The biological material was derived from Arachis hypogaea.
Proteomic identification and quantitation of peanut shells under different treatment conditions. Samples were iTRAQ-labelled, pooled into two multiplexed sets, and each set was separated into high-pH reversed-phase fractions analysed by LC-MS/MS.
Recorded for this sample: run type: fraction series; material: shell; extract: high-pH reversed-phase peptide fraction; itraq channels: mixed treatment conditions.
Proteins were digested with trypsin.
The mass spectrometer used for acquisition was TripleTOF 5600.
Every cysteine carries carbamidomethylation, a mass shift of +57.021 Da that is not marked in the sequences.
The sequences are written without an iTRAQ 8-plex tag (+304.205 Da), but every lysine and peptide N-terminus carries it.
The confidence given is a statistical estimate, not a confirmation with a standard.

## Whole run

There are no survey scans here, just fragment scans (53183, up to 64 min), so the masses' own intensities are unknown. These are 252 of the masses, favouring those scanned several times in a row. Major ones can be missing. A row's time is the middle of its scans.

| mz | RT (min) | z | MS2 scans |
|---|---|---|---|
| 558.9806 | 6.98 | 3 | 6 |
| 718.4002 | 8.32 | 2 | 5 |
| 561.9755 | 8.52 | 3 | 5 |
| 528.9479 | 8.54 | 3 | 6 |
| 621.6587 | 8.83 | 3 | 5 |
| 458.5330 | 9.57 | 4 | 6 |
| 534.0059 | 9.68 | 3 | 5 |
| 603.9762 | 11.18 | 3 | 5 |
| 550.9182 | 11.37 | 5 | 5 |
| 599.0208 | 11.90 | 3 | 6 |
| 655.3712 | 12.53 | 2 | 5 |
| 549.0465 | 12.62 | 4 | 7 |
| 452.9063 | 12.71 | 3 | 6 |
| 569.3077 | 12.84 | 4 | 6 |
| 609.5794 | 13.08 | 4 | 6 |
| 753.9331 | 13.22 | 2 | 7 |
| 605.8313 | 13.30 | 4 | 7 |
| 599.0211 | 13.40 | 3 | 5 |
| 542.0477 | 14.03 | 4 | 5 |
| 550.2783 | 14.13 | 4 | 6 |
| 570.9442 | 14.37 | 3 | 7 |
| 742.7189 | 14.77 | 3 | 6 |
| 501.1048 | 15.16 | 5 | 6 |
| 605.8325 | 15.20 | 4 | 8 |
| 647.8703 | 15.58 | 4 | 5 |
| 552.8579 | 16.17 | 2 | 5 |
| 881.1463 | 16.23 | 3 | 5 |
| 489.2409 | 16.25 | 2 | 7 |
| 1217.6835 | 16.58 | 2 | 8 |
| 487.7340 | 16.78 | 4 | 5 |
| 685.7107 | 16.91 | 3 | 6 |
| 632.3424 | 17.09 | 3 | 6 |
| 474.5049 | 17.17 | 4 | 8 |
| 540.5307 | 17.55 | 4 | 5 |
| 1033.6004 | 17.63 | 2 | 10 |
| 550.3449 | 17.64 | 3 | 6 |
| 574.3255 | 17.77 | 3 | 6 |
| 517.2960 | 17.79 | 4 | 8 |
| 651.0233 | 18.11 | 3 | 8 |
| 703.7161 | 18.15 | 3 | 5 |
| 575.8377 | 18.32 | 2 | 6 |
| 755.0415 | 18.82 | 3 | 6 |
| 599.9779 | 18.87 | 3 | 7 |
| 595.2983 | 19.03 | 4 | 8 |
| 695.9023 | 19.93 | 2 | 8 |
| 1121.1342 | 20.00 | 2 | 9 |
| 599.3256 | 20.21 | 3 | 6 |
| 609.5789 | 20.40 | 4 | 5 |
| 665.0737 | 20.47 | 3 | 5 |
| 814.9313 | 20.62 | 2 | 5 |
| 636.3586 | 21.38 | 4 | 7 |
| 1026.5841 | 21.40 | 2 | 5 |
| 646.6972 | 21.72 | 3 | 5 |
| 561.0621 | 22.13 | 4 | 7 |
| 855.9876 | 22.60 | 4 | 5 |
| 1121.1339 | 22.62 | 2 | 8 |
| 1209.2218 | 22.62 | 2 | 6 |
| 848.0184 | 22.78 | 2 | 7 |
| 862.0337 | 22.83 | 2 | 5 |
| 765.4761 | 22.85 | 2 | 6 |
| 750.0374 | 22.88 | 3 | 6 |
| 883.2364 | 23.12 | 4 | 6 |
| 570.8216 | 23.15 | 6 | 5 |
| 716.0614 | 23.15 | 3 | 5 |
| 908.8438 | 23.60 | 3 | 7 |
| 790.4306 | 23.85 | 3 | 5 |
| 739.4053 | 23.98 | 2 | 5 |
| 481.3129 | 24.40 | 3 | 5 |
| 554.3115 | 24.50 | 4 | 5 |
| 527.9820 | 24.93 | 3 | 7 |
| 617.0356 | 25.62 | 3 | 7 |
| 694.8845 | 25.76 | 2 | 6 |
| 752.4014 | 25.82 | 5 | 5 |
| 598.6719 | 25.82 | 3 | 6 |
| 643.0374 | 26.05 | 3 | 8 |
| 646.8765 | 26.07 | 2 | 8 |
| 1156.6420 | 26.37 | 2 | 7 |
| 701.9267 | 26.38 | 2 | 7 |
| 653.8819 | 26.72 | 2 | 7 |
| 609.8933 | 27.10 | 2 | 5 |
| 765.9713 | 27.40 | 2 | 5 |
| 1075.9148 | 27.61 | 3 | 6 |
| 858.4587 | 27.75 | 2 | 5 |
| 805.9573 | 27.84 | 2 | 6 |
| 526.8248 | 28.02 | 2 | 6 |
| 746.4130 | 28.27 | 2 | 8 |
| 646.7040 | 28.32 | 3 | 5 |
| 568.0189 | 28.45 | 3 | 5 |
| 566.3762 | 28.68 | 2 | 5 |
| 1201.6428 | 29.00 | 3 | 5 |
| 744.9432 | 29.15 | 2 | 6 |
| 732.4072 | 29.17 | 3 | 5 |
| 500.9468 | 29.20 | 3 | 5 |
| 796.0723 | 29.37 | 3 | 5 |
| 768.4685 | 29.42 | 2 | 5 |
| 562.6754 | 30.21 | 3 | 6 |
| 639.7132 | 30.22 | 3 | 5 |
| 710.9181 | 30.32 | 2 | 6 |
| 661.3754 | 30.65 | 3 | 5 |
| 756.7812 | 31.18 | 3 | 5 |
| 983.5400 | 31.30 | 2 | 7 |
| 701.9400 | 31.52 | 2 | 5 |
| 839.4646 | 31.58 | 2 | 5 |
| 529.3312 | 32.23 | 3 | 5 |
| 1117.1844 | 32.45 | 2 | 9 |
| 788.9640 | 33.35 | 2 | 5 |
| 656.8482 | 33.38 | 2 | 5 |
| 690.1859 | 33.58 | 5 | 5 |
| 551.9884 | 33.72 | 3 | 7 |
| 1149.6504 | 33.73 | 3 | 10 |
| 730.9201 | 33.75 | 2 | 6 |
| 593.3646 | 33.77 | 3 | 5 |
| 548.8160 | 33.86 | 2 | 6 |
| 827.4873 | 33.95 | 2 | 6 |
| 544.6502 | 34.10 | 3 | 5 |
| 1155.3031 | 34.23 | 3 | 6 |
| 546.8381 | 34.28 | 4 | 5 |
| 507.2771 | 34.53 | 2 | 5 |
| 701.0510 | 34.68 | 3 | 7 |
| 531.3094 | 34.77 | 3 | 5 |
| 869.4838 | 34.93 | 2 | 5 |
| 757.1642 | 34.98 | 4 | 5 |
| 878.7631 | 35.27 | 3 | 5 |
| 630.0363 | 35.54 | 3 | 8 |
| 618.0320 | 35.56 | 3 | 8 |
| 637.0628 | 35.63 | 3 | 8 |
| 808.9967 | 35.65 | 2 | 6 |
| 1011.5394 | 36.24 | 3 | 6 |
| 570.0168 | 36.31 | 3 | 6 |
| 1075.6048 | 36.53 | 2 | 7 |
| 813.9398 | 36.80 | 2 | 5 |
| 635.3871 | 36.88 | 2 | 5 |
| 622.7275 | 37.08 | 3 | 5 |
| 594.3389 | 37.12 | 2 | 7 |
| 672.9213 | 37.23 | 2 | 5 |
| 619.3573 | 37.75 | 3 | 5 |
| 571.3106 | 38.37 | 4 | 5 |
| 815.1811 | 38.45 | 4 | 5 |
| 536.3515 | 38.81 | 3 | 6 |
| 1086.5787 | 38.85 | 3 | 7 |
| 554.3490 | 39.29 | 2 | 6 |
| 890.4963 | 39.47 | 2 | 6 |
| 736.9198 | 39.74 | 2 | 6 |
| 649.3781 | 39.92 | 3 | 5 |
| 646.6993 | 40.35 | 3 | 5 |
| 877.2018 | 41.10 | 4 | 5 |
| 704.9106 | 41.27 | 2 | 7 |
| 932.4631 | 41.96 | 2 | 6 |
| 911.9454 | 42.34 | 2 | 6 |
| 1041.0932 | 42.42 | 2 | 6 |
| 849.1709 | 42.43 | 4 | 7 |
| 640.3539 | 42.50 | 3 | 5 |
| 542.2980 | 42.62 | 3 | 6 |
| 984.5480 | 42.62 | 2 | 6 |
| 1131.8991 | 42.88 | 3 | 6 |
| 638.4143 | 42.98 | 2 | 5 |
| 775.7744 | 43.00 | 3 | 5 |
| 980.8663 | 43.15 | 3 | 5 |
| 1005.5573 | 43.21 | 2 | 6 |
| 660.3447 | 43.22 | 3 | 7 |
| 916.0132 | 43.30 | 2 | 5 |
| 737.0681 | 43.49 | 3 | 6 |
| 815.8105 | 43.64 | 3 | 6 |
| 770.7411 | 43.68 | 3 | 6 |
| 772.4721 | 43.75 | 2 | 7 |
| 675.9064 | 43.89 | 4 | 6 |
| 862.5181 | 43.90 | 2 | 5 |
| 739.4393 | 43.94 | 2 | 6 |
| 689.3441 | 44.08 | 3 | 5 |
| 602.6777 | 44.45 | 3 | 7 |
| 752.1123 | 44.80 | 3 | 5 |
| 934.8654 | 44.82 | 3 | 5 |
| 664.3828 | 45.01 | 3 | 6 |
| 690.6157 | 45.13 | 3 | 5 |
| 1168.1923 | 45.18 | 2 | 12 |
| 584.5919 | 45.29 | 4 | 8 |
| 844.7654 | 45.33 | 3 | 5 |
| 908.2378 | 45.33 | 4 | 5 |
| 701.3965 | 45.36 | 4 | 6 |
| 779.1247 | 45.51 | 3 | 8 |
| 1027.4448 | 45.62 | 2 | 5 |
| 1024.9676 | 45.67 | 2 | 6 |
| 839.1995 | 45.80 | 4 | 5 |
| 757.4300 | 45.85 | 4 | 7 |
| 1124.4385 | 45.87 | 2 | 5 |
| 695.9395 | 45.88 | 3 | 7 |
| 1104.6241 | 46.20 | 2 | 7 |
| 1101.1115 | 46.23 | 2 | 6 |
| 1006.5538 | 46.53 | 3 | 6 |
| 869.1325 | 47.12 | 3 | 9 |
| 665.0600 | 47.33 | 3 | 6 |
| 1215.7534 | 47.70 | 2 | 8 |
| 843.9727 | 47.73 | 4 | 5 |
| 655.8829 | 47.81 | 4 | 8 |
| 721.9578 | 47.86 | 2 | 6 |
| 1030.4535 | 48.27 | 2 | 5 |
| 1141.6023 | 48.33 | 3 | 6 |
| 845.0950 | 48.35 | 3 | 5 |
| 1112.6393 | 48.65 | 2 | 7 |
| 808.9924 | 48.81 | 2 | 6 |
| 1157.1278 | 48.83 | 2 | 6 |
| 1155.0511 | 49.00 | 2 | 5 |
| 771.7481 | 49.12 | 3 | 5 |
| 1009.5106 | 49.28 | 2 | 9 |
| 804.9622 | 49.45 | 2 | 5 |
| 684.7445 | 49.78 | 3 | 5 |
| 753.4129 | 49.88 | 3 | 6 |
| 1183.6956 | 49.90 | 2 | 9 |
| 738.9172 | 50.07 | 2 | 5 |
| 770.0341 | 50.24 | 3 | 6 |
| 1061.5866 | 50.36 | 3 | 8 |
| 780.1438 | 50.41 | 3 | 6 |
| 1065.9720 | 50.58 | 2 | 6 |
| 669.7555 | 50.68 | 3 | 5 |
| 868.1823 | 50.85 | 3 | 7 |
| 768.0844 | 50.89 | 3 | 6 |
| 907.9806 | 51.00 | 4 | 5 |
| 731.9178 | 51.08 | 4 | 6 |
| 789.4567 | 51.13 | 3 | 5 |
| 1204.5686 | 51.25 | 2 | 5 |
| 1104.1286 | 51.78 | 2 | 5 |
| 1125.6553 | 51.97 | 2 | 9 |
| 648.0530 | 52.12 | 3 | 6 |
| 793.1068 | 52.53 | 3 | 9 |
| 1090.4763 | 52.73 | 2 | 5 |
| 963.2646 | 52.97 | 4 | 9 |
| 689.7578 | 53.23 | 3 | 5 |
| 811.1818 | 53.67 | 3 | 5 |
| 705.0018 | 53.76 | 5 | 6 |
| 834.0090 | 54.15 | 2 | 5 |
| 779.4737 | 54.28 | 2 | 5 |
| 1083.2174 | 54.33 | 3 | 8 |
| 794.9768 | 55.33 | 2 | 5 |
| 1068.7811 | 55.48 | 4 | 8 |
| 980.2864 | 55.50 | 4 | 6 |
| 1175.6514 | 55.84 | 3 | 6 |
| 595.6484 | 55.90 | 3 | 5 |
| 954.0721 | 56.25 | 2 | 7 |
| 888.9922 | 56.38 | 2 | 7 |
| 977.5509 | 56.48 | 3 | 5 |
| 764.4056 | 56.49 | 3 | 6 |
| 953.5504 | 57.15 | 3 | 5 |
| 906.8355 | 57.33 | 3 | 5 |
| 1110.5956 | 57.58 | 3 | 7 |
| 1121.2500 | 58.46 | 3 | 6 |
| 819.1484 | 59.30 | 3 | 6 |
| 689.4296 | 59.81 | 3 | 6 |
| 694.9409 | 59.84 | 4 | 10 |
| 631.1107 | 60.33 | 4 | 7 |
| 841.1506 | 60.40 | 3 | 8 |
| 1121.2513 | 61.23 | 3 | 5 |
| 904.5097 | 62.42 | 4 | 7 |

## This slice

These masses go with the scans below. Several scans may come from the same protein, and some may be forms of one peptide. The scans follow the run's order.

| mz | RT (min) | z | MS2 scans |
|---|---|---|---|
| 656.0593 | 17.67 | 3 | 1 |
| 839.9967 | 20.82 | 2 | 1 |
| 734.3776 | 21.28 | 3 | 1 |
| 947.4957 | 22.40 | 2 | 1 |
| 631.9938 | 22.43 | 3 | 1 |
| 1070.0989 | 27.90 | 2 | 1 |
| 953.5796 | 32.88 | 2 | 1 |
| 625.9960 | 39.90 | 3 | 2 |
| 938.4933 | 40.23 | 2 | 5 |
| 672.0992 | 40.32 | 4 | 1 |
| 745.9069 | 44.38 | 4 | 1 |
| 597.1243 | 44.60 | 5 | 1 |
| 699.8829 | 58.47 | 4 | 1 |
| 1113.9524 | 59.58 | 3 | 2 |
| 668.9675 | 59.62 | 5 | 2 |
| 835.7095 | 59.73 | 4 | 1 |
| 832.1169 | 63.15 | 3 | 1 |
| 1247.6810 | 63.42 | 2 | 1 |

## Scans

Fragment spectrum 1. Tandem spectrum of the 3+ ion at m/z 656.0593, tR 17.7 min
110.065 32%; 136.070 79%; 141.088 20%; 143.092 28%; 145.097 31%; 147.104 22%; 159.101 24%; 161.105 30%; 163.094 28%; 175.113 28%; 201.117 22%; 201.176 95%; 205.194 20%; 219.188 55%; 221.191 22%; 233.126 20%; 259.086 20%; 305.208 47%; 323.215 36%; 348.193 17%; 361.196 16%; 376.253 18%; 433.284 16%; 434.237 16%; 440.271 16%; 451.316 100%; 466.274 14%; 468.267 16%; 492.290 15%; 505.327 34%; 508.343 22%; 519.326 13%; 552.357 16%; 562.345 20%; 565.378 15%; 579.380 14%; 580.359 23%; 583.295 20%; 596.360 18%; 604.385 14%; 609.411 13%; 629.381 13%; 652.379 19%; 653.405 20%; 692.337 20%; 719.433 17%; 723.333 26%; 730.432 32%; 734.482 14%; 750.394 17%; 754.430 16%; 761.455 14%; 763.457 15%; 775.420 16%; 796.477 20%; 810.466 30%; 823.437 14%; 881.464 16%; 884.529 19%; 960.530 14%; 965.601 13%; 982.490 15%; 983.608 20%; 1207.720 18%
Interpreted peaks: no assignments
Call: unidentified

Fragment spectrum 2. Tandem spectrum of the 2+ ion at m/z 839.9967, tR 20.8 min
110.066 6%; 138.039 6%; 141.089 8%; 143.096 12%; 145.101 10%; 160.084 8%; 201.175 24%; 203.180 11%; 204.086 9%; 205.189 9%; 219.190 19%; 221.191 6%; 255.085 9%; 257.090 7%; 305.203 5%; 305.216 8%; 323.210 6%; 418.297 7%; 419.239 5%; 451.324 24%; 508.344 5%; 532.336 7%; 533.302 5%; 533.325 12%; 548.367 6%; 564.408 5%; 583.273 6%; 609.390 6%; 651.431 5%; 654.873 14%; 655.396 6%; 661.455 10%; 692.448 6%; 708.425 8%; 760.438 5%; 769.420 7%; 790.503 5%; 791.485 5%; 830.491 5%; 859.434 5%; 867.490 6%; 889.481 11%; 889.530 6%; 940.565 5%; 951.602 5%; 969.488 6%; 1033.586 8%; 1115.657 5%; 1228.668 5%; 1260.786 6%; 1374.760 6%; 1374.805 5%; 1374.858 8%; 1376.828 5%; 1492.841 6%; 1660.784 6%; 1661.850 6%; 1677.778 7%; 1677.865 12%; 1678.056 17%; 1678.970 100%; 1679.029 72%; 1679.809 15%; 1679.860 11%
Interpreted peaks: [(451.32, "y1"), (564.41, "y2"), (661.46, "y3"), (790.50, "y4"), (1033.59, "y6"), (418.30, "b1"), (533.33, "b2"), (760.44, "b4"), (889.48, "b5"), (1228.67, "b8"), (305.22, "intact tag")]
Call: LDLNEEPLK
Reliability: 0.90

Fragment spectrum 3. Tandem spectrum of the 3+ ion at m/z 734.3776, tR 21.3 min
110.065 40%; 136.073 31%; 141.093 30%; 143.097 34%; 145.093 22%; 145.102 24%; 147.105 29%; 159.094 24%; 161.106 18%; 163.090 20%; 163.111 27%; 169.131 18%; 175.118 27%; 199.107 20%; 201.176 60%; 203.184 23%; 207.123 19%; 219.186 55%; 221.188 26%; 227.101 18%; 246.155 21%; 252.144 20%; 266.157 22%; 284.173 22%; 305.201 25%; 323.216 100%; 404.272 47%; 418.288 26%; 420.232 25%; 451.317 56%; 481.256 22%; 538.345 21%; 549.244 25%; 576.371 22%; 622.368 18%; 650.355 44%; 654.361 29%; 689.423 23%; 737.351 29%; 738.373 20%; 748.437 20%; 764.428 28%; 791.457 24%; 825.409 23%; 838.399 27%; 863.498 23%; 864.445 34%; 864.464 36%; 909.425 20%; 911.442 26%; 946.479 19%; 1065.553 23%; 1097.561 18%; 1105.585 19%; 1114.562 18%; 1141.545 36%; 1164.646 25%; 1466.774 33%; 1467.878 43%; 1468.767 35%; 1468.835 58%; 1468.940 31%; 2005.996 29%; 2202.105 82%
Interpreted peaks: [(175.12, "y1"), (737.35, "y6"), (420.23, "b1"), (650.36, "b3"), (864.45, "b5")]
Call: DVMVDPVETSSGQTFER
Reliability: 0.90

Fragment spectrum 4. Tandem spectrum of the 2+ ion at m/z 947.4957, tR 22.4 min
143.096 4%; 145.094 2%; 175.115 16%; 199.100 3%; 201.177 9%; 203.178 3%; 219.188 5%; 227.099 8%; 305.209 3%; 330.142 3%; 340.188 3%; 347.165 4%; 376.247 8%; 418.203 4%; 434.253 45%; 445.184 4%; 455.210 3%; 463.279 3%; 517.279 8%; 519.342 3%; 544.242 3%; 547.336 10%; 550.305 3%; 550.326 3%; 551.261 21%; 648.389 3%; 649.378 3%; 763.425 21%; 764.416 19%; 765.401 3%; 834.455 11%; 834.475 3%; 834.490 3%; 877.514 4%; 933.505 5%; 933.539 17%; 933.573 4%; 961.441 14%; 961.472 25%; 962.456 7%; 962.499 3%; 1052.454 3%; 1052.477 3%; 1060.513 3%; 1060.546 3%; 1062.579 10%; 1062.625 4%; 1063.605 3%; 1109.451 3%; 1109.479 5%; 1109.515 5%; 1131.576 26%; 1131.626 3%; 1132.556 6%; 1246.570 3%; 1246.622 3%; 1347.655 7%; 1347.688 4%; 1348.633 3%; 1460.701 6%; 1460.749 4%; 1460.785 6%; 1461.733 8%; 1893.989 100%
Interpreted peaks: [(347.17, "y3"), (418.20, "y4"), (517.28, "y5"), (961.44, "y9"), (1060.51, "y10"), (1246.57, "y12"), (1460.70, "y14"), (434.25, "b1"), (547.34, "b2"), (648.39, "b3"), (763.43, "b4"), (834.46, "b5"), (933.51, "b6"), (330.14, "y3-NH3"), (519.34, "a2"), (544.24, "internal-PMSEV"), (305.21, "intact tag")]
Call: EITDAVPMSEVAGDR
Reliability: 0.99

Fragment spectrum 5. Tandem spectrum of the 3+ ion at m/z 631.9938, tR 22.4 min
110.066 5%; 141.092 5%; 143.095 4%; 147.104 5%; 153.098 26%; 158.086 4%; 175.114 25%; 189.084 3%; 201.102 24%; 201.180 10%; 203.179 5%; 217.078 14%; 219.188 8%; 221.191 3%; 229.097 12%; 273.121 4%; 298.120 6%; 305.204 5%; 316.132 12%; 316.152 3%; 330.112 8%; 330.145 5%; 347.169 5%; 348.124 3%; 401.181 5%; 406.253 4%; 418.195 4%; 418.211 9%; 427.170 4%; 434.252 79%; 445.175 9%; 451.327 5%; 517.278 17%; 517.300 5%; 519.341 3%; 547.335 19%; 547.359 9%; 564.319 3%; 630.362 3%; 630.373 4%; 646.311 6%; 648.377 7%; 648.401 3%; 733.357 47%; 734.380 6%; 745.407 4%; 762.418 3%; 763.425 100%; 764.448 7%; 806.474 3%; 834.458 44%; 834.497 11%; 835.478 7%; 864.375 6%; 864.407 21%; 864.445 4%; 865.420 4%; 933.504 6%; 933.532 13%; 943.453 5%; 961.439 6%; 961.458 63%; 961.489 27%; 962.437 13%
Same neutral mass as scan 4, in a different charge state and at about the same time. Shared peaks include scan 4's b2, b3, b4, b5, y3, y4, y5 and y9.
Interpreted peaks: [(347.17, "y3"), (418.21, "y4"), (517.28, "y5"), (646.31, "y6"), (733.36, "y7"), (864.38, "y8"), (961.44, "y9"), (434.25, "b1"), (547.34, "b2"), (648.38, "b3"), (763.43, "b4"), (834.46, "b5"), (933.53, "b6"), (273.12, "y2-NH3"), (330.15, "y3-NH3"), (401.18, "y4-NH3"), (630.37, "b3-H2O"), (745.41, "b4-H2O"), (406.25, "a1"), (519.34, "a2"), (316.13, "internal-PMS"), (316.15, "internal-SEV"), (330.11, "internal-MSE-H2O"), (348.12, "internal-MSE"), (445.18, "internal-PMSE")]
Call: EITDAVPMSEVAGDR
Reliability: 0.99

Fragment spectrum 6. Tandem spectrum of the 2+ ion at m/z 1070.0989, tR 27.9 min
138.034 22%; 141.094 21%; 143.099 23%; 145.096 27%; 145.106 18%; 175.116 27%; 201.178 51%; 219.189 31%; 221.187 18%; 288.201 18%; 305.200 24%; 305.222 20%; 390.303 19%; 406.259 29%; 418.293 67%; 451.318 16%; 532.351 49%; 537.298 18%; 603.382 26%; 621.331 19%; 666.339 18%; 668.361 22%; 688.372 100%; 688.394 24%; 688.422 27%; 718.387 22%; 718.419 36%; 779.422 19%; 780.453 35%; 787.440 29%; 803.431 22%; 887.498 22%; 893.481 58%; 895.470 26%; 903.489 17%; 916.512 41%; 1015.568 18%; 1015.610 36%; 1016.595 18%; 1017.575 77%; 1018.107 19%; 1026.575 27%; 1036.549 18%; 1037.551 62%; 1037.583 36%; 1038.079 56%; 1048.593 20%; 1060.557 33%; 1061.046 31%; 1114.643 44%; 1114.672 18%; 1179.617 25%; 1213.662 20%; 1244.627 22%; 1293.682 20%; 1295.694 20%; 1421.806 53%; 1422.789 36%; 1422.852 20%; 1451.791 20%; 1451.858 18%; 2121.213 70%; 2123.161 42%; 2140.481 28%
Interpreted peaks: [(451.32, "y1"), (1015.57, "y6"), (780.45, "b5"), (1037.55, "b8"), (1061.05, "precursor-H2O++")]
Call: GGTFIGEASFGSSWK
Reliability: 0.45
Alternatives: TYQSFVTAIGGHRELR [0.15]; anything else [0.40]
Another sequence also explains some of the peaks.

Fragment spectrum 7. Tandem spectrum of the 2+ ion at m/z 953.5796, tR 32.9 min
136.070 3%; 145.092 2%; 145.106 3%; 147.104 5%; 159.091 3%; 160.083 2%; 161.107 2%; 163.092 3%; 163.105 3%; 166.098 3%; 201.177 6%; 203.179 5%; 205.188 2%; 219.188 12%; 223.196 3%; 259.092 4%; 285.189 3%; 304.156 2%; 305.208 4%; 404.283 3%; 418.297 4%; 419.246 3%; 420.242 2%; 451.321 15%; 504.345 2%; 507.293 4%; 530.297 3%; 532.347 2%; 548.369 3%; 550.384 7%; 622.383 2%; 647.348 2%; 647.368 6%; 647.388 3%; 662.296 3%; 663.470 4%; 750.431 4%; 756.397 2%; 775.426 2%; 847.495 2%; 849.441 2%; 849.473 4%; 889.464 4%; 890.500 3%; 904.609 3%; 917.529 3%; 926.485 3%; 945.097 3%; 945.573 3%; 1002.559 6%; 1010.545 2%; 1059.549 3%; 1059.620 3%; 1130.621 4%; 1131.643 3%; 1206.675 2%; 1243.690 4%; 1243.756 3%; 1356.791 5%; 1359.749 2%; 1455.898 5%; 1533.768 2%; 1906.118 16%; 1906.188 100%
Interpreted peaks: [(451.32, "y1"), (550.38, "y2"), (663.47, "y3"), (904.61, "y6"), (532.35, "b2"), (647.37, "b3"), (775.43, "b4"), (889.46, "b5"), (1002.56, "b6"), (1130.62, "b8"), (1243.69, "b9"), (1356.79, "b10"), (504.35, "a2")]
Call: NLDQNIGALLVK
Reliability: 0.98

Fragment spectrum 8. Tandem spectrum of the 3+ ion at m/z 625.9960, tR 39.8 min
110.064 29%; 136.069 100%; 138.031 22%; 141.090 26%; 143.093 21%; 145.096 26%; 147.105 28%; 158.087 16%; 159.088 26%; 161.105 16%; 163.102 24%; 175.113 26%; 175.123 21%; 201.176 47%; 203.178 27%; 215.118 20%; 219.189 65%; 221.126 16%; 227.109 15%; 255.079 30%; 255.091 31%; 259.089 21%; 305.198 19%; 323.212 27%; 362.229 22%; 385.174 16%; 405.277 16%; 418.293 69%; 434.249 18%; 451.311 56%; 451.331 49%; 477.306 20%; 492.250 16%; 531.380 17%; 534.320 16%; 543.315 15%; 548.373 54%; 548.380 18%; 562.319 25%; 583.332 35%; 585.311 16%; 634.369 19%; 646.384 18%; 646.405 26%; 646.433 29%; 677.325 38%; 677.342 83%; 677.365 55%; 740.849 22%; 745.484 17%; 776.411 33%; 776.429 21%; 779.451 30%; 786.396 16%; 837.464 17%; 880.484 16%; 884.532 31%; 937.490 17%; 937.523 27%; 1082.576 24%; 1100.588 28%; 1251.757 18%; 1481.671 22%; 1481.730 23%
Interpreted peaks: [(880.48, "y7"), (937.49, "y8"), (362.23, "b1"), (562.32, "b3"), (677.34, "b4"), (776.41, "b5"), (405.28, "a2"), (534.32, "a3")]
Call: GAEDVYGTFNVLMR
Reliability: 0.90

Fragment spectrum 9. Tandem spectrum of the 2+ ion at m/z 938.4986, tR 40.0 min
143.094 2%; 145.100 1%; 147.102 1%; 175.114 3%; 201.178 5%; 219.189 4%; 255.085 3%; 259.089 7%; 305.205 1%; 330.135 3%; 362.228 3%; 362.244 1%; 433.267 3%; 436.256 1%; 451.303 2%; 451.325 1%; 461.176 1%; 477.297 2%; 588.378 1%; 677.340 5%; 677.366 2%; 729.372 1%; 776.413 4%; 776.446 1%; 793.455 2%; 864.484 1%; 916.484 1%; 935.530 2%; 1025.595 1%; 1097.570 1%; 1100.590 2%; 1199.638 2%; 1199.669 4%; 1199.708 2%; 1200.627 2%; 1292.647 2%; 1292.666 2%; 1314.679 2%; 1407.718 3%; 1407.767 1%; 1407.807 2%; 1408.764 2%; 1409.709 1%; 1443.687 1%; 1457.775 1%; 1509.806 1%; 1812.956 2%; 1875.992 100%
Same neutral mass as scan 8, at another charge and at about the same time. Shared peaks include scan 8's b1, b4 and b5.
Interpreted peaks: [(1199.64, "y10"), (1443.69, "y12"), (362.23, "b1"), (433.27, "b2"), (677.34, "b4"), (776.41, "b5")]
Call: GAEDVYGTFNVLMR
Reliability: 0.90

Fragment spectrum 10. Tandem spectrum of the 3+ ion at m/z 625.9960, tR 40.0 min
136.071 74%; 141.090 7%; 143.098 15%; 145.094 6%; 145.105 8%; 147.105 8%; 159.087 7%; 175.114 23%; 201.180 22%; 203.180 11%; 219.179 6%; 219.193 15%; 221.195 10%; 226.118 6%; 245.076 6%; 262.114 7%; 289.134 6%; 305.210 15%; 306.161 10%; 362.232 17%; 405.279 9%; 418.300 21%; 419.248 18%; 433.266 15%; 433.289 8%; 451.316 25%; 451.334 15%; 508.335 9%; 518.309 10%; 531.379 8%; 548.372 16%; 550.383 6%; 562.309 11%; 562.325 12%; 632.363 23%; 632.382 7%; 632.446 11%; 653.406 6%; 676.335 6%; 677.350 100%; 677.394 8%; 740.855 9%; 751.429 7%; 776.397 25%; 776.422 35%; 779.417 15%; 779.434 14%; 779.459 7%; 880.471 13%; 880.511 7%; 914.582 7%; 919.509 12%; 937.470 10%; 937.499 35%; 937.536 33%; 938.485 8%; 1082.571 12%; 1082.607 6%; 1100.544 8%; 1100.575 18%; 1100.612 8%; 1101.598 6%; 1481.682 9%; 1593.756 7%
Same precursor as scan 8 and at about the same time. Shared peaks include scan 8's b1, b3, b4, b5, y7 and y8.
Interpreted peaks: [(306.16, "y2"), (419.25, "y3"), (518.31, "y4"), (632.36, "y5"), (779.42, "y6"), (880.47, "y7"), (937.50, "y8"), (1100.54, "y9"), (362.23, "b1"), (433.27, "b2"), (562.31, "b3"), (677.35, "b4"), (776.40, "b5"), (289.13, "y2-NH3"), (405.28, "a2"), (305.21, "intact tag")]
Call: GAEDVYGTFNVLMR
Reliability: 0.99

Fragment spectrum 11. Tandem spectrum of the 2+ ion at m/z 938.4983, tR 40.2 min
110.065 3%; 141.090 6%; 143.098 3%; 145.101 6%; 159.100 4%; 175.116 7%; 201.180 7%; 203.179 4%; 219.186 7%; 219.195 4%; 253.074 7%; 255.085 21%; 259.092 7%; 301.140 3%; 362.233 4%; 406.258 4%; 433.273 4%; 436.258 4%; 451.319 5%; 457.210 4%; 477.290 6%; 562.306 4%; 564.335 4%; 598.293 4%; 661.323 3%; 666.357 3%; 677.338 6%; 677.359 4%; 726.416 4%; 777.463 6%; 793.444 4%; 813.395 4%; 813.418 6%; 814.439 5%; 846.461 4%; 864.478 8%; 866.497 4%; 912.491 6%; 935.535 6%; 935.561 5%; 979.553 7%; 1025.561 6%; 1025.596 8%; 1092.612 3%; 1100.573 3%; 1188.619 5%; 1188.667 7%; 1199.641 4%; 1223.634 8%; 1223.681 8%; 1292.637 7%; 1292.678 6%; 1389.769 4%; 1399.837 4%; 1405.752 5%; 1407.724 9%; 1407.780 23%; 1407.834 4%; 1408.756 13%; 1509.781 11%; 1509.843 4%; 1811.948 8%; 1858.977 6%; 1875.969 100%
The same precursor as scan 9 and at about the same time. Recurring here: scan 9's b1, b2, b4 and y10.
Interpreted peaks: [(175.12, "y1"), (1100.57, "y9"), (1199.64, "y10"), (362.23, "b1"), (433.27, "b2"), (562.31, "b3"), (677.34, "b4")]
Call: GAEDVYGTFNVLMR
Reliability: 0.90

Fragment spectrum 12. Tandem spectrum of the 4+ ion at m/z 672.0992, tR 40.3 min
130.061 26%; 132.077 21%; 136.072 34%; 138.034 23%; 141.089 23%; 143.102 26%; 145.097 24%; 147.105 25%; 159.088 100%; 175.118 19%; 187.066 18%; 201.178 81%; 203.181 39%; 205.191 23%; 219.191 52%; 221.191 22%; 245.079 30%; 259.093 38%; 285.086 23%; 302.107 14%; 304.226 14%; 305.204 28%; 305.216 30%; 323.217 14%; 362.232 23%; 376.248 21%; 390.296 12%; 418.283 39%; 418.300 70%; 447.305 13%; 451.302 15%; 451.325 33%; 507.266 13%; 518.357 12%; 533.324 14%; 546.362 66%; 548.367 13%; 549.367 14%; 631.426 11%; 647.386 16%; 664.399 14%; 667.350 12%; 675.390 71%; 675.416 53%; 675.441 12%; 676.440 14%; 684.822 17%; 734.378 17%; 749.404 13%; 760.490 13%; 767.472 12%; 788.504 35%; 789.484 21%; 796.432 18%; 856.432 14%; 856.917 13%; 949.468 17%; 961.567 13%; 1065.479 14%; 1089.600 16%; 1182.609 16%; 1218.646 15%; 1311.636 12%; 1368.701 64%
Interpreted peaks: [(451.33, "y1"), (1182.61, "y7"), (1311.64, "y8"), (734.38, "y10++"), (949.47, "y13++"), (418.30, "b1"), (546.36, "b2"), (675.42, "b3"), (788.50, "b4"), (1089.60, "b6"), (1218.65, "b7"), (518.36, "a2"), (305.22, "intact tag")]
Call: LQEIWDEVGESDEERDK
Reliability: 0.99

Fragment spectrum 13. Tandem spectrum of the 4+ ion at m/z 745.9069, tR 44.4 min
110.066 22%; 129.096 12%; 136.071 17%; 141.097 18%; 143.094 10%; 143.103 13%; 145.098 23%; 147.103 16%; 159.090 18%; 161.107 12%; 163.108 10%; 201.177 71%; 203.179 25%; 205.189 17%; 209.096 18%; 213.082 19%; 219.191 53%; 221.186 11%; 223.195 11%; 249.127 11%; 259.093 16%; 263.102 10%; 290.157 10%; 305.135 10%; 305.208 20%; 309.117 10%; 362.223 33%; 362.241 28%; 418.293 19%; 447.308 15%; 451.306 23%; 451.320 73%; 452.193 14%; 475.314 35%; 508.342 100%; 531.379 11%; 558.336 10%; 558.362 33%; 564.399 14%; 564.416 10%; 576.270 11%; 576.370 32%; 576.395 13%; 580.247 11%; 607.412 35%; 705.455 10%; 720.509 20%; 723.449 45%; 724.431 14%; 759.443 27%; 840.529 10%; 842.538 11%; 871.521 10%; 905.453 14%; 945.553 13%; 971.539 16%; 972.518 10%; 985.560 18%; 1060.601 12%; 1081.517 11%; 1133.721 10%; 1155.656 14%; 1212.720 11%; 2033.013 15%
Interpreted peaks: [(451.32, "y1"), (508.34, "y2"), (607.41, "y3"), (576.37, "b3"), (1081.52, "b17++"), (558.36, "b3-H2O"), (452.19, "internal-HANE")]
Call: GITFFDTADFYGAHANEVLVGK
Reliability: 0.90

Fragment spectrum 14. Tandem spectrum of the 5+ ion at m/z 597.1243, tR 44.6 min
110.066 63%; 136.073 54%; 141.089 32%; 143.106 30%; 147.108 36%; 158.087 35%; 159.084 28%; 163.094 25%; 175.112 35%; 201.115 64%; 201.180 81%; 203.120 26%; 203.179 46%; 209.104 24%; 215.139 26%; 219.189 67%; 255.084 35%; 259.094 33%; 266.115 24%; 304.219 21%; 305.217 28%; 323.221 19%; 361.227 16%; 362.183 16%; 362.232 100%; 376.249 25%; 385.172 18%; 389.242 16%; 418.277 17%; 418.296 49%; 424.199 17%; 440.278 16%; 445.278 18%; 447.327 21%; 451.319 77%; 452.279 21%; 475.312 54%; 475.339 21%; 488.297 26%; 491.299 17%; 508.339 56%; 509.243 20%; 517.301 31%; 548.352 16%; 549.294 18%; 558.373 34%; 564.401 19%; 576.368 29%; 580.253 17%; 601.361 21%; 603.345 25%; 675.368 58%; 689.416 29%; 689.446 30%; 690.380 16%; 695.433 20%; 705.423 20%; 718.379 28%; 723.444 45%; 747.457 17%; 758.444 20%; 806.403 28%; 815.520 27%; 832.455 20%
Interpreted peaks: [(451.32, "y1"), (508.34, "y2"), (362.23, "b1"), (475.31, "b2"), (576.37, "b3"), (723.44, "b4"), (705.42, "b4-H2O"), (447.33, "a2")]
Call: GITFFDTADFYGAHANEVLVGK with an M+1 precursor
Reliability: 0.50
Alternatives: GITFFDTADFYGAHAN[Deamidated]EVLVGK [0.25]; anything else [0.25]
Either deamidation, or the instrument picked a heavier isotope.

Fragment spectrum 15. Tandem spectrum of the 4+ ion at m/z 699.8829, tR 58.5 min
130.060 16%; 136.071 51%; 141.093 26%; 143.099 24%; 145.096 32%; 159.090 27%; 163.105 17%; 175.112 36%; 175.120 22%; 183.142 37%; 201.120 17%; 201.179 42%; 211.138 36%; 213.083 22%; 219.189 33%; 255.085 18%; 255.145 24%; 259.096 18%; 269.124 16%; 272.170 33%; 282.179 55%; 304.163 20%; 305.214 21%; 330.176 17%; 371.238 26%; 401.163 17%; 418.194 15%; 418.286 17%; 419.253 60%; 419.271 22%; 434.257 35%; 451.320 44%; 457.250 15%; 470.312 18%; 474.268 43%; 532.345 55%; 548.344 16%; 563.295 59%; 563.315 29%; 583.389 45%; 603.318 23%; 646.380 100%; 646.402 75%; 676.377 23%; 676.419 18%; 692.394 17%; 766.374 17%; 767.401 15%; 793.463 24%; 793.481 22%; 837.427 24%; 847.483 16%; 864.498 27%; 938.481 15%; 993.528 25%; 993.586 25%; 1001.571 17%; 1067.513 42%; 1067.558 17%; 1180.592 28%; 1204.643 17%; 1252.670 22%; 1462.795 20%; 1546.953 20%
Interpreted peaks: [(175.12, "y1"), (304.16, "y2"), (474.27, "y4"), (603.32, "y5"), (766.37, "y6"), (837.43, "y7"), (938.48, "y8"), (1067.51, "y9"), (1180.59, "y10"), (419.25, "b1"), (532.35, "b2"), (646.38, "b3"), (793.46, "b4"), (864.50, "b5"), (993.53, "b6"), (457.25, "y4-NH3"), (1067.56, "y20-NH3++"), (847.48, "b5-NH3"), (1204.64, "b9-H2O"), (305.21, "intact tag")]
Call: NLNFAEAASLPLAIETAYEGLER
Reliability: 0.99

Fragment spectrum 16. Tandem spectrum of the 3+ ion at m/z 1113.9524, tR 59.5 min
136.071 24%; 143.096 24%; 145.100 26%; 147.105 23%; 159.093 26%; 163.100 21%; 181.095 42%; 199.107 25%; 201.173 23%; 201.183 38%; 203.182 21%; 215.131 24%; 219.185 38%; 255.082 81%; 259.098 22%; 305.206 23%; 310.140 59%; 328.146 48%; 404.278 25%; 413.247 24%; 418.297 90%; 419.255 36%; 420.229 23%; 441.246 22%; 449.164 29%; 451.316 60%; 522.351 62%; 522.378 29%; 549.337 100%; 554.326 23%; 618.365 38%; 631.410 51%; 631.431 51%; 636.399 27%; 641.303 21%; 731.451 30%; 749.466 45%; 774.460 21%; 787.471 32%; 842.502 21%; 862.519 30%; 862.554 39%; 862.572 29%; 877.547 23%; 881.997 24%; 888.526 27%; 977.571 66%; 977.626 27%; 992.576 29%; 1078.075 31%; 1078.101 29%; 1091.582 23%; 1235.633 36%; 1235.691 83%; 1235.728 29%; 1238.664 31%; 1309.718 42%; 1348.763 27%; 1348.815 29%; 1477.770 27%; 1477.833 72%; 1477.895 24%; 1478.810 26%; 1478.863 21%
Interpreted peaks: [(451.32, "y1"), (522.35, "y2"), (877.55, "y5"), (992.58, "y6"), (1238.66, "y8"), (418.30, "b1"), (549.34, "b2"), (749.47, "b4"), (862.55, "b5"), (977.57, "b6"), (1235.69, "b9"), (1348.76, "b10"), (1477.77, "b11"), (618.37, "b3-H2O"), (731.45, "b4-H2O")]
Call: IMSLIDSGNIEPTELLADMDNQIAK
Reliability: 0.90

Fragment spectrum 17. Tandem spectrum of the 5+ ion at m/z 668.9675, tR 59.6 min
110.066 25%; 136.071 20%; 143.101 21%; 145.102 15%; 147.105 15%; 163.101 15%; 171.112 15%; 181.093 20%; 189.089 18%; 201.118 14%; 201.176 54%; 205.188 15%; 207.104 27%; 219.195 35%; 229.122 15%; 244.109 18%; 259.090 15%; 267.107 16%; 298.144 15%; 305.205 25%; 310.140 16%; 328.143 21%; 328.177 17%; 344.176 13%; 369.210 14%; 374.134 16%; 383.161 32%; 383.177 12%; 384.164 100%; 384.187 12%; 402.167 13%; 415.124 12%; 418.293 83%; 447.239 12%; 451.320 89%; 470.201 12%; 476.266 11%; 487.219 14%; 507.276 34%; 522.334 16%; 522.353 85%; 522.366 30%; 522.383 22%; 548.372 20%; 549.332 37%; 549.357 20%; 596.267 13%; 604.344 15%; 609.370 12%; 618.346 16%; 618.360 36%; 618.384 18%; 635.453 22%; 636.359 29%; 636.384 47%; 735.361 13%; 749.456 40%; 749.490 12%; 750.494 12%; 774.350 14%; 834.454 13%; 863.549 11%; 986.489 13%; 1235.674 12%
Interpreted peaks: [(451.32, "y1"), (522.35, "y2"), (418.29, "b1"), (549.33, "b2"), (636.36, "b3"), (749.46, "b4"), (1235.67, "b9"), (618.36, "b3-H2O")]
Call: IMSLIDSGNIEPTELLADMDNQIAK with an M+1 precursor
Reliability: 0.65
Alternatives: IMSLIDSGNIEPTELLADMDN[Deamidated]QIAK [0.20]; anything else [0.15]
Either deamidation, or the instrument picked a heavier isotope.

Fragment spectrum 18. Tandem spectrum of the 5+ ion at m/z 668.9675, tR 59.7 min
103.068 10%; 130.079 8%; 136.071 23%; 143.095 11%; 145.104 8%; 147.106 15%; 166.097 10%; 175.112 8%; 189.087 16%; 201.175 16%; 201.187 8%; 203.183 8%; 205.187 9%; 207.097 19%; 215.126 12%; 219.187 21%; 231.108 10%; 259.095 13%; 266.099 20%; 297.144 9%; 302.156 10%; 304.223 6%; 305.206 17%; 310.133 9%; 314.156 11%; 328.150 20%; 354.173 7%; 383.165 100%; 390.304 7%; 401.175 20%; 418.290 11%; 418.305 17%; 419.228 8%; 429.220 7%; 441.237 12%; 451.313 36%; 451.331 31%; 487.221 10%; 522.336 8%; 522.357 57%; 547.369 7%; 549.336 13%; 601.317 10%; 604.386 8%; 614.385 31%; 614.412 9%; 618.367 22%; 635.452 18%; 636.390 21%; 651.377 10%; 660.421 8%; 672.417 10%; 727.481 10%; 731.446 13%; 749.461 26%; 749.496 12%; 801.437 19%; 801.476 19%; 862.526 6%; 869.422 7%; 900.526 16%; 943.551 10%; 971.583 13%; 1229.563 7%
Interpreted peaks: [(451.31, "y1"), (522.36, "y2"), (635.45, "y3"), (418.29, "b1"), (549.34, "b2"), (749.46, "b4"), (862.53, "b5"), (618.37, "b3-H2O"), (731.45, "b4-H2O"), (390.30, "a1"), (328.15, "internal-EPT")]
Call: IMSLIDSGNIEPTELLADMDNQIAK with an M+1 precursor
Reliability: 0.55
Alternatives: IMSLIDSGN[Deamidated]IEPTELLADMDNQIAK [0.20]; IMSLIDSGNIEPTELLADMDN[Deamidated]QIAK [0.15]; anything else [0.10]
Either deamidation, or the instrument picked a heavier isotope.

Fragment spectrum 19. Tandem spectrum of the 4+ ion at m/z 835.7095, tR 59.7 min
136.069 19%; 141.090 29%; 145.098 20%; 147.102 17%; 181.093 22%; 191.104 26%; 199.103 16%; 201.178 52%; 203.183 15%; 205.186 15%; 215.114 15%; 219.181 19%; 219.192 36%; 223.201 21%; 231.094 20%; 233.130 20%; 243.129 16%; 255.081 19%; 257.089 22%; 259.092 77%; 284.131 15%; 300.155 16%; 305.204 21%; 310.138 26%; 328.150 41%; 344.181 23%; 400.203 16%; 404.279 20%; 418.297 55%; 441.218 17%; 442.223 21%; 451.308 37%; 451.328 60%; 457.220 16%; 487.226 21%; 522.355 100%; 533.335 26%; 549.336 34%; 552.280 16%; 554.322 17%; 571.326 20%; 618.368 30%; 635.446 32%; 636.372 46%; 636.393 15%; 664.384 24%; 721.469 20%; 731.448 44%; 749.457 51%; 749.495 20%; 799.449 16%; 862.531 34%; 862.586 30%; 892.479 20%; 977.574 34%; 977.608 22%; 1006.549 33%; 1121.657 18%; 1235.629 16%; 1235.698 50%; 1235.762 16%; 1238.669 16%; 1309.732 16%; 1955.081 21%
The same neutral mass as scan 16, at another charge and at about the same time. Shared peaks include that scan's b1, b2, b4, b6 and y2.
Interpreted peaks: [(522.36, "y2"), (635.45, "y3"), (418.30, "b1"), (549.34, "b2"), (636.37, "b3"), (749.46, "b4"), (862.53, "b5"), (977.57, "b6"), (618.37, "b3-H2O"), (731.45, "b4-H2O"), (300.16, "internal-LAD"), (310.14, "internal-EPT-H2O"), (328.15, "internal-EPT"), (344.18, "internal-TEL"), (554.32, "internal-PTELL")]
Call: IMSLIDSGNIEPTELLADMDNQIAK
Reliability: 0.90

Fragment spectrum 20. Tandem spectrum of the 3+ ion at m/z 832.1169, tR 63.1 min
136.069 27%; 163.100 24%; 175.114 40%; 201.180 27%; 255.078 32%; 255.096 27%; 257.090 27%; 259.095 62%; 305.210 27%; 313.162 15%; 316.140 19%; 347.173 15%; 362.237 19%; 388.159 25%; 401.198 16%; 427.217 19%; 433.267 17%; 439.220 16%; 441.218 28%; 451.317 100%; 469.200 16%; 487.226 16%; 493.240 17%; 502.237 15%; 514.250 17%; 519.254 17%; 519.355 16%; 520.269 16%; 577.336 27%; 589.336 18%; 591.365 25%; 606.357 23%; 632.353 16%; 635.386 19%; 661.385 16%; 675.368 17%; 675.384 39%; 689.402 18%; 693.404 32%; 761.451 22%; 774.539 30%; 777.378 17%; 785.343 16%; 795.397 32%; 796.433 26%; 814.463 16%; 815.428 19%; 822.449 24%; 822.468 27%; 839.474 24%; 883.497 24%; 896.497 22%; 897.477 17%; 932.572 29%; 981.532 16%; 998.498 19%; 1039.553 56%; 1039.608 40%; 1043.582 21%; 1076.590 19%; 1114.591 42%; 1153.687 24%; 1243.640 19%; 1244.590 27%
Interpreted peaks: [(519.25, "y4"), (795.40, "y6"), (362.24, "b1"), (606.36, "b3"), (1039.55, "b7"), (675.38, "b4-H2O"), (822.45, "b5-H2O")]
Call: GPFSFAQLVEAFTYLETNR
Reliability: 0.90

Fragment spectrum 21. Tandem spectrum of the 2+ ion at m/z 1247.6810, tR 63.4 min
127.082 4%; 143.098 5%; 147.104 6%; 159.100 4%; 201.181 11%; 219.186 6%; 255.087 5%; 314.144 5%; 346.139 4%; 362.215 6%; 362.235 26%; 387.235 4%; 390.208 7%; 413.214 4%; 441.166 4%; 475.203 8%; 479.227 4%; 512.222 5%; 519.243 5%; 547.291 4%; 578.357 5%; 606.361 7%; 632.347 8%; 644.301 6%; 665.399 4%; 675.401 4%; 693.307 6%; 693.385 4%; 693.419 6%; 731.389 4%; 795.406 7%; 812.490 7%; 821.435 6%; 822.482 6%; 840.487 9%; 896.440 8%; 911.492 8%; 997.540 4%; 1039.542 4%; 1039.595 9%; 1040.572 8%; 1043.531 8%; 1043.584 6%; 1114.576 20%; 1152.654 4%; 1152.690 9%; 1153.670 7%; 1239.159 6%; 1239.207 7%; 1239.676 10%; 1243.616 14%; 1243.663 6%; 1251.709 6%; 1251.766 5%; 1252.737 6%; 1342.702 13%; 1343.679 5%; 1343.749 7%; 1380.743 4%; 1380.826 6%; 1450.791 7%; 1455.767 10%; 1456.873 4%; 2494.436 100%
The same neutral mass as scan 20, in a different charge state and at about the same time. The peaks in common include that scan's b1, b3, b7, y4 and y6.
Interpreted peaks: [(390.21, "y3"), (519.24, "y4"), (632.35, "y5"), (795.41, "y6"), (896.44, "y7"), (1043.53, "y8"), (1243.62, "y10"), (1455.77, "y12"), (362.24, "b1"), (606.36, "b3"), (693.39, "b4"), (911.49, "b6"), (1039.54, "b7"), (1152.65, "b8"), (1251.71, "b9"), (1380.74, "b10"), (578.36, "a3"), (1239.16, "precursor-NH3++"), (479.23, "internal-PFSF")]
Call: GPFSFAQLVEAFTYLETNR
Reliability: 0.99

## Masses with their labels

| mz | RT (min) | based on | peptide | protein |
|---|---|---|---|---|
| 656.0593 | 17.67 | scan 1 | unlabelled | - |
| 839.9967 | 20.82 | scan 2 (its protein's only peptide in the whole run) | LDLNEEPLK | UPF0426 protein (A0A6B9VCJ2) (rests on one peptide) |
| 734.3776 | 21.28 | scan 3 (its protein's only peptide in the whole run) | DVMVDPVETSSGQTFER | RING-type E3 ubiquitin transferase (A0A445CPK3) (rests on one peptide) |
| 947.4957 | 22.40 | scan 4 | EITDAVPMSEVAGDR | a variant or close relative of NADP-dependent oxidoreductase domain-containing protein (A0A445CNX1) |
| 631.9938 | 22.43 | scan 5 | EITDAVPMSEVAGDR | a variant or close relative of NADP-dependent oxidoreductase domain-containing protein (A0A445CNX1) |
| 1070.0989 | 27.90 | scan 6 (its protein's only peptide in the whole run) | GGTFIGEASFGSSWK (only a guess) | MLO, if the peptide is right (rests on one peptide) |
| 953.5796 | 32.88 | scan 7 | NLDQNIGALLVK | NADP-dependent oxidoreductase domain-containing protein (A0A445CNX1) |
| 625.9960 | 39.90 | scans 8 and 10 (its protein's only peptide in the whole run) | GAEDVYGTFNVLMR | Intron-binding protein aquarius (A0A445AGU3) (rests on one peptide) |
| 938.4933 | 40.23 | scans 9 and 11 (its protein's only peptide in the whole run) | GAEDVYGTFNVLMR | Intron-binding protein aquarius (A0A445AGU3) (rests on one peptide) |
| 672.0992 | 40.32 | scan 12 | LQEIWDEVGESDEERDK | 65-kDa microtubule-associated protein (A0A445EWU8) |
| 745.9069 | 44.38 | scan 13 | GITFFDTADFYGAHANEVLVGK | NADP-dependent oxidoreductase domain-containing protein (A0A445CNX1) |
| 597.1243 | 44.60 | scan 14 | GITFFDTADFYGAHANEVLVGK with an M+1 precursor (uncertain) | NADP-dependent oxidoreductase domain-containing protein (A0A445CNX1), if the peptide is right |
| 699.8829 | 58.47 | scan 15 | NLNFAEAASLPLAIETAYEGLER | Enoyl reductase (ER) domain-containing protein (A0A444ZV87) |
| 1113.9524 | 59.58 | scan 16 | IMSLIDSGNIEPTELLADMDNQIAK | 65-kDa microtubule-associated protein (A0A445EWU8) |
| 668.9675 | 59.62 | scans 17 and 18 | IMSLIDSGNIEPTELLADMDNQIAK with an M+1 precursor (uncertain) | 65-kDa microtubule-associated protein (A0A445EWU8), if the peptide is right |
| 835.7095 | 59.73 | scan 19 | IMSLIDSGNIEPTELLADMDNQIAK | 65-kDa microtubule-associated protein (A0A445EWU8) |
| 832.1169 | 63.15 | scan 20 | GPFSFAQLVEAFTYLETNR | Enoyl reductase (ER) domain-containing protein (A0A444ZV87) |
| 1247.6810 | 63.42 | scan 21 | GPFSFAQLVEAFTYLETNR | Enoyl reductase (ER) domain-containing protein (A0A444ZV87) |

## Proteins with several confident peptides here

- Scans 4, 5, 7 and 13: 3 peptides of NADP-dependent oxidoreductase domain-containing protein (Ahy_A06g027506, A0A445CNX1) or of its close relatives. Scan 14 may belong here too.
- Scans 12, 16, 18 and 19: 2 peptides of 65-kDa microtubule-associated protein (Ahy_A01g004680, A0A445EWU8). These scans cover residues 23-39 and 349-373 of its 583 residues. Scan 17 may belong here too.
- Scans 15, 20 and 21: 2 peptides of Enoyl reductase (ER) domain-containing protein (Ahy_B03g062760, A0A444ZV87). These scans cover residues 198-220 and 356-374 of its 385 residues.